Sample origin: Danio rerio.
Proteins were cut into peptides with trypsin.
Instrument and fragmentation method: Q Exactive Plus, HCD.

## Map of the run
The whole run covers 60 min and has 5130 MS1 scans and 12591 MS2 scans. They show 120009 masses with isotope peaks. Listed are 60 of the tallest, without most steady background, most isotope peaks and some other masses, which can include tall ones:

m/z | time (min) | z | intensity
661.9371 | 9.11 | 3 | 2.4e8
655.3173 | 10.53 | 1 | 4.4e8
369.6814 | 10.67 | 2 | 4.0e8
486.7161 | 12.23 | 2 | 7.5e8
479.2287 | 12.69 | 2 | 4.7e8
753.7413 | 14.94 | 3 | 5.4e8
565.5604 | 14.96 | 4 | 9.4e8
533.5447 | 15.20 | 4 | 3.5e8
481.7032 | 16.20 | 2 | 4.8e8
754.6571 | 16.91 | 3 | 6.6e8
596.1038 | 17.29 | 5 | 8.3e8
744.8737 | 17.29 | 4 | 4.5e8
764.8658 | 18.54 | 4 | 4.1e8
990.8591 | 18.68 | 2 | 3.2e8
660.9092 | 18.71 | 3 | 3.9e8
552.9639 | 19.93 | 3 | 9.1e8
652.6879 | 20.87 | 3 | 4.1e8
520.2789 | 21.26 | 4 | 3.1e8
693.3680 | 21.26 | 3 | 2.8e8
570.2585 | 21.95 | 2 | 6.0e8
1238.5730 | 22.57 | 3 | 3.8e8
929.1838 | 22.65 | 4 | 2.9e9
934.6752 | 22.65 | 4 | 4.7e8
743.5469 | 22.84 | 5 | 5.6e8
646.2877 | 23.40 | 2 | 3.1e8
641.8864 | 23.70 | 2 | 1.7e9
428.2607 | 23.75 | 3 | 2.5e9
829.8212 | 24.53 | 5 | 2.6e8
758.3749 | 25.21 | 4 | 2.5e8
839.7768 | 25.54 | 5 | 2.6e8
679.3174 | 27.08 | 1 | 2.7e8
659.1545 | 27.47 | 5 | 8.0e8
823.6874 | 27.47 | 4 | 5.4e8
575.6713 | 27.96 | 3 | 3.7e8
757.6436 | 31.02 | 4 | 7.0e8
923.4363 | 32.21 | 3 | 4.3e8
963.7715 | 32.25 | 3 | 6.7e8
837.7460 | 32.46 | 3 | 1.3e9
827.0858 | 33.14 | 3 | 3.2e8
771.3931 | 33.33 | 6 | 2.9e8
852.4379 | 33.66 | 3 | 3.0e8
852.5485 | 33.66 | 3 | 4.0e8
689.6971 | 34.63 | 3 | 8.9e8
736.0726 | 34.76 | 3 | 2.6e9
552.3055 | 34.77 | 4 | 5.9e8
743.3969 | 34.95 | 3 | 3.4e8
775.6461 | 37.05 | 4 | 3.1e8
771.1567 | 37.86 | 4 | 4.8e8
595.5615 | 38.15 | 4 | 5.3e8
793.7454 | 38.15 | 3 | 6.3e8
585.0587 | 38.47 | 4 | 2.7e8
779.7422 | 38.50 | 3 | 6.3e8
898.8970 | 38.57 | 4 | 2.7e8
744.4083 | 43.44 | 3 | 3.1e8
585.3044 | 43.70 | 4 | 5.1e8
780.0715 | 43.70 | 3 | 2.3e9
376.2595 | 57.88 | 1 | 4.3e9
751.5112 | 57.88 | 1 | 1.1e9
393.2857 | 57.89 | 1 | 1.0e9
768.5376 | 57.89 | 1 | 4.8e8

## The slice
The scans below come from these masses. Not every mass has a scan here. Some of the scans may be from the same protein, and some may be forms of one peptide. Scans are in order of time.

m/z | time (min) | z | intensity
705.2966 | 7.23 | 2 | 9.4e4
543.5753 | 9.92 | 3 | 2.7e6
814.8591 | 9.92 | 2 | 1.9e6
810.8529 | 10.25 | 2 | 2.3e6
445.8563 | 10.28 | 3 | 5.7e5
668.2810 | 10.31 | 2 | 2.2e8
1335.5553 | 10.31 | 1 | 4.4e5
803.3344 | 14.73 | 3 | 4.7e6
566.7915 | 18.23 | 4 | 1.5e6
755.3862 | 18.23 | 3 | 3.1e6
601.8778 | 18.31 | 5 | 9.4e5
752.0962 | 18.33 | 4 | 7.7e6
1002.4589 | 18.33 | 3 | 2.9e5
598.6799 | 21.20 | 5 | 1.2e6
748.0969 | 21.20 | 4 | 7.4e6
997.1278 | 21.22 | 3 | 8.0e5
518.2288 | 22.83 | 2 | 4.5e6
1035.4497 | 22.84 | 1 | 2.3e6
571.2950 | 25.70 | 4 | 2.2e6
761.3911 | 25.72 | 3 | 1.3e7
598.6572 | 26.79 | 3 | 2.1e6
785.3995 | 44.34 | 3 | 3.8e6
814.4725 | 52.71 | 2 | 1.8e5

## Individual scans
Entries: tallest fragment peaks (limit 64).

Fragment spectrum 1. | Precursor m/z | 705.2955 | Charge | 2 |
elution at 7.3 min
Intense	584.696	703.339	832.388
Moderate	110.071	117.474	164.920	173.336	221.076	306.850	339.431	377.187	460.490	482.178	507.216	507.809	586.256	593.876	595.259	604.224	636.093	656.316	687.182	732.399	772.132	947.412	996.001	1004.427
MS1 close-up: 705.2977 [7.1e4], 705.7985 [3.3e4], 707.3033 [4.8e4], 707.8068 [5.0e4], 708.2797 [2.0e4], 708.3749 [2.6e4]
Rank 1: K(tmt)DDDEDGNASD
Confidence in the match: 70%
Other contenders: (tmt)-KDDDEDGNASD, probability 10%
Matched peaks (top candidate):
mz,ion
221.076,y2
586.256,b9-H2O^2+
595.259,b9^2+
703.339,b4
832.388,b5
947.412,b6
1004.427,b7

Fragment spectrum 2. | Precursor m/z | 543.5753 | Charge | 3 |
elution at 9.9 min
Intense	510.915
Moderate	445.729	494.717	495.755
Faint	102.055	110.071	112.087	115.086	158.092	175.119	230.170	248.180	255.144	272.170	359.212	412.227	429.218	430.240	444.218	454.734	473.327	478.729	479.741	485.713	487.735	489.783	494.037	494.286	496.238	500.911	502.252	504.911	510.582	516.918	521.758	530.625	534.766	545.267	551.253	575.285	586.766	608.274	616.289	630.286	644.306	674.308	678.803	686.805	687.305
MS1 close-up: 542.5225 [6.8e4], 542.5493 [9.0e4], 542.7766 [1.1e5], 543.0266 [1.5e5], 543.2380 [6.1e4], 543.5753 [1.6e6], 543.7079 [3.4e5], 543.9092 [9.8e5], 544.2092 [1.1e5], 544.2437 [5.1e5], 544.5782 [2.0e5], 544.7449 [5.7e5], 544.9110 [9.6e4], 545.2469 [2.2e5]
Rank 1: (tmt)-ETDS(ph)GREDGTPR
Confidence in the match: 95%
Other contenders: n/a
Matched peaks:
mz,ion
102.055,imm(E)
112.087,imm(R-NH3)
158.092,y1-NH3
175.119,y1
230.170,cleaved tag
255.144,y2-NH3
272.170,y2
359.212,b1
412.227,y4-H2O
429.218,b6-H3PO4^2+
430.240,y4
444.218,y8^2+
478.729,y9-H3PO4^2+
510.915,precursor-H3PO4^3+
545.267,y5
551.253,b8-H3PO4^2+
575.285,b3
586.766,y11-H3PO4^2+
630.286,b10-H3PO4^2+
644.306,b4-H3PO4
674.308,y6

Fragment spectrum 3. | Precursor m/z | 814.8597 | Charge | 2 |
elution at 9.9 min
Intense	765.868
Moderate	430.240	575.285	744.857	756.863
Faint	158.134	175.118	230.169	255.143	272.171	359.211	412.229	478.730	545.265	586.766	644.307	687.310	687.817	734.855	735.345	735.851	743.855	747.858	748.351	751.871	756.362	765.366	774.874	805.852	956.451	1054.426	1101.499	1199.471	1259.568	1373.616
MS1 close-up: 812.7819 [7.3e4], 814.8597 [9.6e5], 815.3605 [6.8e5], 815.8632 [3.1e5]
Same neutral mass as scan 2, in a different charge state and at about the same time. Recurring here: that scan's b1, b3, y1, y2, y4 and y5.
Rank 1: (tmt)-ETDS(ph)GREDGTPR
Confidence in the match: 99%
Other contenders: n/a
Matched peaks:
mz,ion
175.118,y1
230.169,cleaved tag
255.143,y2-NH3
272.171,y2
359.211,b1
412.229,y4-H2O
430.240,y4
478.730,y9-H3PO4^2+
545.265,y5
575.285,b3
586.766,y11-H3PO4^2+
644.307,b4-H3PO4
765.868,precursor-H3PO4^2+
805.852,precursor-H2O^2+
956.451,y9-H3PO4
1054.426,y9
1101.499,b8-H3PO4
1199.471,b8
1259.568,b10-H3PO4

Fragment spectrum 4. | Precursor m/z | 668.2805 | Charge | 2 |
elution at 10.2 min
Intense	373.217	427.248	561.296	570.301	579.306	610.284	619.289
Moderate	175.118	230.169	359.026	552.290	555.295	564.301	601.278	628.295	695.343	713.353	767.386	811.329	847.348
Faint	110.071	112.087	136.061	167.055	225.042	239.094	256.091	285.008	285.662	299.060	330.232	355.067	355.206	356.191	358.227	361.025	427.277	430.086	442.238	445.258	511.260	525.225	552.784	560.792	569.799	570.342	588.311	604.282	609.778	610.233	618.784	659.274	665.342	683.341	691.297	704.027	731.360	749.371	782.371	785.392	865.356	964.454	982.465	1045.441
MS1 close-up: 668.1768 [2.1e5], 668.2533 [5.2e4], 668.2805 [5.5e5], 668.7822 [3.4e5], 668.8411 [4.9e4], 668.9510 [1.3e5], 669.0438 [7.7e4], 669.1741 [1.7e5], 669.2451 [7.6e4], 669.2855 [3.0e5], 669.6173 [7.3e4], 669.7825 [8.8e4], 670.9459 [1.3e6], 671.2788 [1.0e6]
Rank 1: (tmt)-QS(ph)PSSS(ph)PTR
Confidence in the match: 90%
Other contenders: (tmt)-QS(ph)PS(ph)SSPTR, probability 10%
Matched peaks (top candidate):
mz,ion
112.087,imm(R-NH3)
175.118,y1
230.169,cleaved tag
330.232,a1
355.206,y3-H2O
356.191,y3-NH3
358.227,b1
373.217,y3
427.248,b2-H3PO4
442.238,y4-H3PO4
525.225,b2
619.289,precursor-H3PO4^2+
659.274,precursor-H2O^2+
691.297,b4-H2O
713.353,y7-H3PO4
811.329,y7
865.356,b6-H3PO4

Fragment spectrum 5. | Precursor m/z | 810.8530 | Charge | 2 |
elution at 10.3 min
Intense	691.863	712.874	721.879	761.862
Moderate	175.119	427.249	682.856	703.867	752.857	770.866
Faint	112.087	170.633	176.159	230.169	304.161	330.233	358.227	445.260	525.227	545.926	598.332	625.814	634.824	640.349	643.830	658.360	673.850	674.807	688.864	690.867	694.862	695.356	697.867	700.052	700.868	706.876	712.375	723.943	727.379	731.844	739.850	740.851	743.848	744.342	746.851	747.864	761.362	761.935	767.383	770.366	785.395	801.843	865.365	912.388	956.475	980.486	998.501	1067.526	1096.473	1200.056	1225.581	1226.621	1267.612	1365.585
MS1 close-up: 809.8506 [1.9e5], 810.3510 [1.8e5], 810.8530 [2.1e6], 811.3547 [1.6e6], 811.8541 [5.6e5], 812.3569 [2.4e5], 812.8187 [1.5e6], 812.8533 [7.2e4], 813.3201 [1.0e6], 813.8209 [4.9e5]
Against scan 4, this peptide measures about 285.14 Da heavier. The peaks in common include scan 4's b1, b2 and y1. Moved by the same mass: scan 4's y3 to 658.360 (y5 here), y7 to 1096.473 (y9 here).
Rank 1: (tmt)-QS(ph)PSSS(ph)PTRER
Confidence in the match: 75%
Other contenders: (tmt)-QS(ph)PSSSPT(ph)RER, probability 15%
Matched peaks (top candidate):
mz,ion
112.087,imm(R-NH3)
175.119,y1
230.169,cleaved tag
304.161,y2
330.233,a1
358.227,b1
427.249,b2-H3PO4
525.227,b2
640.349,y5-H2O
658.360,y5
674.807,b10-H3PO4^2+
727.379,y6-H3PO4
761.862,precursor-H3PO4^2+
801.843,precursor-H2O^2+
865.365,b6-H3PO4
912.388,y7
998.501,y9-H3PO4
1096.473,y9

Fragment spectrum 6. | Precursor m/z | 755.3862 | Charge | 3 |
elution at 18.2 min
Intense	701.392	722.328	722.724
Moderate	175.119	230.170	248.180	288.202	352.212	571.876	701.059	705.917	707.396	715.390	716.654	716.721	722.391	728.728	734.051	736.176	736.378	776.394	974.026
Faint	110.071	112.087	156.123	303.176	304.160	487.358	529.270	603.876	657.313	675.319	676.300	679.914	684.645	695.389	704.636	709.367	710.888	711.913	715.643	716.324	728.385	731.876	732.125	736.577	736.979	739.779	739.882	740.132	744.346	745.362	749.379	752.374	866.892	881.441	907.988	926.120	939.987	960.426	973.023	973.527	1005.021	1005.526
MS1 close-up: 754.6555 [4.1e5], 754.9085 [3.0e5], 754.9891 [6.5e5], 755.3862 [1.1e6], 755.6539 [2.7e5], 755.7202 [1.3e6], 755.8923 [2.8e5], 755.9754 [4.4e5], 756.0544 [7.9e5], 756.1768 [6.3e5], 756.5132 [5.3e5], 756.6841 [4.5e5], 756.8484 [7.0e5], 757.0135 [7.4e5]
Rank 1: (tmt)-K(tmt)M(ox)K(tmt)DTDS(ph)EEEIR
Confidence in the match: 90%
Other contenders: n/a
Matched peaks:
mz,ion
112.087,imm(R-NH3)
175.119,y1
230.170,cleaved tag
288.202,y2
603.876,b4^2+
657.313,y5-H2O
711.913,b6^2+
722.724,precursor-H3PO4^3+
734.051,precursor-CH4SO^3+
744.346,y6-H3PO4
749.379,precursor-H2O^3+
939.987,b10-H3PO4^2+
960.426,y8-H3PO4

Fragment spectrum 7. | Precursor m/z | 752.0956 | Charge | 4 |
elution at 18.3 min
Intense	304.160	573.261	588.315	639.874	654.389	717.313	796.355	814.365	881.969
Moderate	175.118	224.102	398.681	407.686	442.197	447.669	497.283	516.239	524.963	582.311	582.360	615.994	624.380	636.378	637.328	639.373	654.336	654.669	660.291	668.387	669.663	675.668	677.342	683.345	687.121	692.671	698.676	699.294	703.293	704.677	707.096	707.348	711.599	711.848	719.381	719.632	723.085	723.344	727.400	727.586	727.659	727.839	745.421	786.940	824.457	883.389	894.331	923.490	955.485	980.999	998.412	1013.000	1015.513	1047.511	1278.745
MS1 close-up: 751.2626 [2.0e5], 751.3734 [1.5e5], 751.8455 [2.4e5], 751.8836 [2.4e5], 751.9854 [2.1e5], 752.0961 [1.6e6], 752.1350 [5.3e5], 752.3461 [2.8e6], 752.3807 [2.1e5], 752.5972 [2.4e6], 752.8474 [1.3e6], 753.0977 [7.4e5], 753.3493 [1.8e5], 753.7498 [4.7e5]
Rank 1: (tmt)-K(tmt)RPWHDGPGTGDM(ox)DS(ph)PGSGPDER
Confidence in the match: 85%
Other contenders: (tmt)-K(tmt)RPWHDGPGTGDM(ox)DSPGS(ph)GPDER, probability 15%
Matched peaks (top candidate):
mz,ion
175.118,y1
304.160,y2
398.681,y8-H2O^2+
407.686,y8^2+
442.197,y9-H3PO4^2+
497.283,b9^3+
516.239,y4
573.261,y5
582.360,b5^2+
588.315,b12^3+
637.328,b13^3+
639.874,b6^2+
660.291,y6
668.387,b7^2+
675.668,b14^3+
717.313,y7
745.421,b9^2+
786.940,b10-H2O^2+
796.355,y8-H2O
814.365,y8
824.457,b11^2+
881.969,b12^2+
883.389,y9-H3PO4
955.485,b13^2+
998.412,y10-H3PO4
1013.000,b14^2+
1047.511,b15-H3PO4^2+
1278.745,b6

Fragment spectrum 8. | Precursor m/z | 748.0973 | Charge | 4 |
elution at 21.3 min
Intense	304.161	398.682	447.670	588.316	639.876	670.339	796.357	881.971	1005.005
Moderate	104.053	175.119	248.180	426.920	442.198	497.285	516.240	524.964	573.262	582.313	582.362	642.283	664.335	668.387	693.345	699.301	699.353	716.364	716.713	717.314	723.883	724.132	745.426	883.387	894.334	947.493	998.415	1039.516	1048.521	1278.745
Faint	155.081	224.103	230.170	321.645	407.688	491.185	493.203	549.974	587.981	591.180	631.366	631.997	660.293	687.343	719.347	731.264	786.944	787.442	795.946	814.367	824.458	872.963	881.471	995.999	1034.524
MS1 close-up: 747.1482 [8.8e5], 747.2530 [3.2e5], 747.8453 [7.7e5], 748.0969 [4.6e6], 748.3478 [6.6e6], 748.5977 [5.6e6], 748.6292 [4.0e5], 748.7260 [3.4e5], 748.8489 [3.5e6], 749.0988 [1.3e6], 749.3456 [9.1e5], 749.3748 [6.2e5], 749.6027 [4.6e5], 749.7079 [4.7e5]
Relative to scan 7, this peptide measures about 15.99 Da lighter. The peaks in common include that scan's b9^3+, b11^2+, b12^2+, b12^3+, y1, y2, y4 and y5. Shifted by that mass, divided by the ion's charge: scan 7's b13^2+ to 947.493, b13^3+ to 631.997, b14^2+ to 1005.005, b14^3+ to 670.339.
Rank 1: (tmt)-K(tmt)RPWHDGPGTGDMDSPGS(ph)GPDER
Confidence in the match: 98%
Other contenders: n/a
Matched peaks:
mz,ion
104.053,imm(M)
155.081,GP internal
175.119,y1
230.170,cleaved tag
304.161,y2
321.645,y6-H3PO4^2+
398.682,y8-H3PO4^2+
426.920,b6^3+
442.198,y9-H3PO4^2+
447.670,y8^2+
491.185,y9^2+
497.285,b9^3+
516.240,y4
549.974,b11^3+
573.262,y5
582.362,b5^2+
588.316,b12^3+
591.180,PGS(ph)GPD internal
631.366,b6-NH3^2+
631.997,b13^3+
639.876,b6^2+
642.283,y6-H3PO4
668.387,b7^2+
670.339,b14^3+
699.301,y7-H3PO4
699.353,b15^3+
745.426,b9^2+
786.944,b10-H2O^2+
787.442,b10-H2O^2+ isotope
795.946,b10^2+
796.357,y8-H3PO4
824.458,b11^2+
872.963,b12-H2O^2+
881.971,b12^2+
883.387,y9-H3PO4
894.334,y8
947.493,b13^2+
995.999,b14-H2O^2+
998.415,y10-H3PO4
1005.005,b14^2+
1039.516,b15-H2O^2+
1048.521,b15^2+
1278.745,b6

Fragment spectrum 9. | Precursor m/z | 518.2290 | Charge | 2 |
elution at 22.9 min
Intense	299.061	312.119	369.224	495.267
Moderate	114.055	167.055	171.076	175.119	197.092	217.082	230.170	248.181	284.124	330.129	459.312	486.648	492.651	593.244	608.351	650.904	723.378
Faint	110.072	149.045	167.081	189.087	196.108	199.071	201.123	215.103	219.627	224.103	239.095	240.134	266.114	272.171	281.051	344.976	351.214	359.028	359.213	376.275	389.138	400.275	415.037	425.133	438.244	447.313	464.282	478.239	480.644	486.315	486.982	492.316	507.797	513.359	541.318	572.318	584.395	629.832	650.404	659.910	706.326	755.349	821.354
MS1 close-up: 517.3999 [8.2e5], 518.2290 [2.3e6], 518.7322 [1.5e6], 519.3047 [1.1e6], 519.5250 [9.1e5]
Rank 1: (ac)-ATDIGS(ph)PPR
Confidence in the match: 99%
Other contenders: n/a
Matched peaks:
mz,ion
114.055,b1
175.119,y1
189.087,TD-CO internal
197.092,b2-H2O
199.071,TD-H2O internal
215.103,b2
217.082,TD internal
219.627,y4-H3PO4^2+
272.171,y2
312.119,b3-H2O
330.129,b3
351.214,y3-H2O
369.224,y3
438.244,y4-H3PO4
495.267,y5-H3PO4
593.244,y5
608.351,y6-H3PO4
706.326,y6
723.378,y7-H3PO4
821.354,y7

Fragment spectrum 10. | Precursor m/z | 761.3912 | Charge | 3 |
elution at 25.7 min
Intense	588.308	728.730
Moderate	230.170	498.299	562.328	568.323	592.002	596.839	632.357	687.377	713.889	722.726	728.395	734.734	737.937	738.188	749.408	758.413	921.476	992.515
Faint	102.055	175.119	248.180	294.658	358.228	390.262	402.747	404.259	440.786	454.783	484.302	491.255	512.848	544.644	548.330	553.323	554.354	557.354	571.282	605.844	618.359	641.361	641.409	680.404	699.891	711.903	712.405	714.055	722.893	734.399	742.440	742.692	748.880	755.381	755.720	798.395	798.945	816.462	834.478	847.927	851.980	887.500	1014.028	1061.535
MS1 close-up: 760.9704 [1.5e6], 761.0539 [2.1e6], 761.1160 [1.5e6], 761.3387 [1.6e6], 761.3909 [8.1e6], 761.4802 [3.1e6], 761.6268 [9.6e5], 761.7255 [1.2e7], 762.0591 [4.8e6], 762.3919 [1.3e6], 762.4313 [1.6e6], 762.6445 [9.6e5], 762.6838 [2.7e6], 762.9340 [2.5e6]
Rank 1: (tmt)-K(tmt)GYTSQS(ph)AYAVPAGSTR
Confidence in the match: 99%
Other contenders: n/a
Matched peaks:
mz,ion
175.119,y1
230.170,cleaved tag
294.658,y6^2+
404.259,b3^2+
454.783,b4^2+
491.255,y5
498.299,b5^2+
553.323,b6-H2O^2+
562.328,b6^2+
571.282,y6-NH3
588.308,y6
596.839,b7-H3PO4^2+
632.357,b8-H3PO4^2+
687.377,y7
713.889,b9-H3PO4^2+
728.730,precursor-H3PO4^3+
749.408,b10-H3PO4^2+
755.381,precursor-H2O^3+
755.720,precursor-NH3^3+
758.413,y8
798.395,b10^2+
798.945,b11-H3PO4^2+
847.927,b11^2+
921.476,y9
992.515,y10
1061.535,y11-H3PO4

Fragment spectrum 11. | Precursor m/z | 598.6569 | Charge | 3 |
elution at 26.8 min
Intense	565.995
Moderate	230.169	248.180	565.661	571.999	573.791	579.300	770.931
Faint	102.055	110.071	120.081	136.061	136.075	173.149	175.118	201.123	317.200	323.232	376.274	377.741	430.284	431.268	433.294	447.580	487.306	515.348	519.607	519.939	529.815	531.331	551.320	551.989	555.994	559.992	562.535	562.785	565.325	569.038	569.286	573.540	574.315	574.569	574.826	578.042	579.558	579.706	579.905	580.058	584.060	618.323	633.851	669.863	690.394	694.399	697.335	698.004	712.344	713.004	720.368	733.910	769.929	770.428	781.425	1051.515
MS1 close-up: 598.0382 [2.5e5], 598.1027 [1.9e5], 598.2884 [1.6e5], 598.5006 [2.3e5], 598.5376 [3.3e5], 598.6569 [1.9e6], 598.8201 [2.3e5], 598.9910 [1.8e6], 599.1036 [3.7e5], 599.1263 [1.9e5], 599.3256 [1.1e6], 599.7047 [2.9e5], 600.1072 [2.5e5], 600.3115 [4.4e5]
Rank 1: (tmt)-SITYSSGGS(ph)IRK(tmt)
Confidence in the match: 50%
Other contenders: (tmt)-SITYSS(ph)GGSIRK(tmt), probability 40%
Matched peaks (top candidate):
mz,ion
136.075,imm(Y)
230.169,cleaved tag
317.200,b1
323.232,y3^2+
376.274,y1
430.284,b2
515.348,y2-NH3
531.331,b3
565.995,precursor-H3PO4^3+
633.851,y10-H3PO4^2+
690.394,y11-H3PO4^2+
694.399,b4
781.425,b5
1051.515,b9-H3PO4

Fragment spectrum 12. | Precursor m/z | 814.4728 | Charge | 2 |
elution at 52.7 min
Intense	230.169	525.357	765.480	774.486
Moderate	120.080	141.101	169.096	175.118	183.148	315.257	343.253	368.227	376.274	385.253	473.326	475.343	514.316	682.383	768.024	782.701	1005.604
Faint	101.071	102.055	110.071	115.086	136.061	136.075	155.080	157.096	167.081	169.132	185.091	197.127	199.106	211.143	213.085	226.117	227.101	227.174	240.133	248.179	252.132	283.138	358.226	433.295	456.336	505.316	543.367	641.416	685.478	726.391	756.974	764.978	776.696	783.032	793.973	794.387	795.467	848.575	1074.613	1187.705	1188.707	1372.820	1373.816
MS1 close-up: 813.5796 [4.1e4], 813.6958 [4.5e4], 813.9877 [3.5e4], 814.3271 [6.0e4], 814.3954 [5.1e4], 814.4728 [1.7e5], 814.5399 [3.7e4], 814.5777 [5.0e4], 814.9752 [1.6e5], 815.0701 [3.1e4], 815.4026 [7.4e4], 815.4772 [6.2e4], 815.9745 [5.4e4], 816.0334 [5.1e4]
Rank 1: (tmt)-LLS(ph)PLLPAEPIR
Confidence in the match: 99%
Other contenders: n/a
Matched peaks:
mz,ion
102.055,imm(E)
175.118,y1
230.169,cleaved tag
315.257,a1
343.253,b1
368.227,y3-NH3
385.253,y3
456.336,b2
525.357,b3-H3PO4
682.383,y6
765.480,precursor-H3PO4^2+
795.467,y7
848.575,b6-H3PO4
1005.604,y9
1187.705,y11-H3PO4
1188.707,y11-H3PO4 isotope

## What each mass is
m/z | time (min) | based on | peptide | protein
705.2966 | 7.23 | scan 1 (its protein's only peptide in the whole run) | K(tmt)DDDEDGNASD (uncertain) | pus1, if the peptide is right (rests on one peptide)
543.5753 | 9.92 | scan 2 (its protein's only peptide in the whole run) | (tmt)-ETDS(ph)GREDGTPR | yeats2 (rests on one peptide)
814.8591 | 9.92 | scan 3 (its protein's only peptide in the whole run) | (tmt)-ETDS(ph)GREDGTPR | yeats2 (rests on one peptide)
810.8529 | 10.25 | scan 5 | (tmt)-QS(ph)PSSS(ph)PTRER (site uncertain) | pcyt1aa
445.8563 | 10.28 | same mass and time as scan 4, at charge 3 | (tmt)-QS(ph)PSSS(ph)PTR (site uncertain) | pcyt1aa
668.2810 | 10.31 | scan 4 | (tmt)-QS(ph)PSSS(ph)PTR (site uncertain) | pcyt1aa
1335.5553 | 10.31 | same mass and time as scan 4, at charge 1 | (tmt)-QS(ph)PSSS(ph)PTR (site uncertain) | pcyt1aa
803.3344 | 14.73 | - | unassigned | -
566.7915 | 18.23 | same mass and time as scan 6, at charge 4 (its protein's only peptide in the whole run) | (tmt)-K(tmt)M(ox)K(tmt)DTDS(ph)EEEIR | calm1a (rests on one peptide)
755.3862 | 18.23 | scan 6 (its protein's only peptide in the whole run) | (tmt)-K(tmt)M(ox)K(tmt)DTDS(ph)EEEIR | calm1a (rests on one peptide)
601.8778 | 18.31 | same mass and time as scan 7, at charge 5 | (tmt)-K(tmt)RPWHDGPGTGDM(ox)DS(ph)PGSGPDER (site uncertain) | wdr33
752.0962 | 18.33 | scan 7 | (tmt)-K(tmt)RPWHDGPGTGDM(ox)DS(ph)PGSGPDER (site uncertain) | wdr33
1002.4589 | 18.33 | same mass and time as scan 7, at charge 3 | (tmt)-K(tmt)RPWHDGPGTGDM(ox)DS(ph)PGSGPDER (site uncertain) | wdr33
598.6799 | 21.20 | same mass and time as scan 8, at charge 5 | (tmt)-K(tmt)RPWHDGPGTGDMDSPGS(ph)GPDER | wdr33
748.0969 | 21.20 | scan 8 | (tmt)-K(tmt)RPWHDGPGTGDMDSPGS(ph)GPDER | wdr33
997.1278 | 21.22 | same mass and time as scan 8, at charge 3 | (tmt)-K(tmt)RPWHDGPGTGDMDSPGS(ph)GPDER | wdr33
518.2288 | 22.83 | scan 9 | (ac)-ATDIGS(ph)PPR | wdr33
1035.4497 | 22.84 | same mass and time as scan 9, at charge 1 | (ac)-ATDIGS(ph)PPR | wdr33
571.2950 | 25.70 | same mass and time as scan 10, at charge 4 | (tmt)-K(tmt)GYTSQS(ph)AYAVPAGSTR | krt4 (or a close relative)
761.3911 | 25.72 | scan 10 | (tmt)-K(tmt)GYTSQS(ph)AYAVPAGSTR | krt4 (or a close relative)
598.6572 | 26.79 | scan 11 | (tmt)-SITYSSGGS(ph)IRK(tmt) (site uncertain) | krt4 (or a close relative)
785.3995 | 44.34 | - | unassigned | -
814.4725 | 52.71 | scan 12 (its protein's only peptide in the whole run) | (tmt)-LLS(ph)PLLPAEPIR | znf526 (rests on one peptide)

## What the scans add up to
- Scans 4 and 5: 2 peptides of choline-phosphate cytidylyltransferase (pcyt1aa, A0A8M9Q8R8). These scans cover residues 315-325 of its 374 residues.
- Scans 7, 8 and 9: 2 peptides of Pre-mRNA 3' end processing protein WDR33 isoform X1 (wdr33, A0AC58GQY6). These scans cover residues 2-10 and 1055-1077 of its 1136 residues.
- Scans 10 and 11: 2 peptides of Keratin 4 (krt4, F1QK60). These scans cover residues 5-32 of its 497 residues.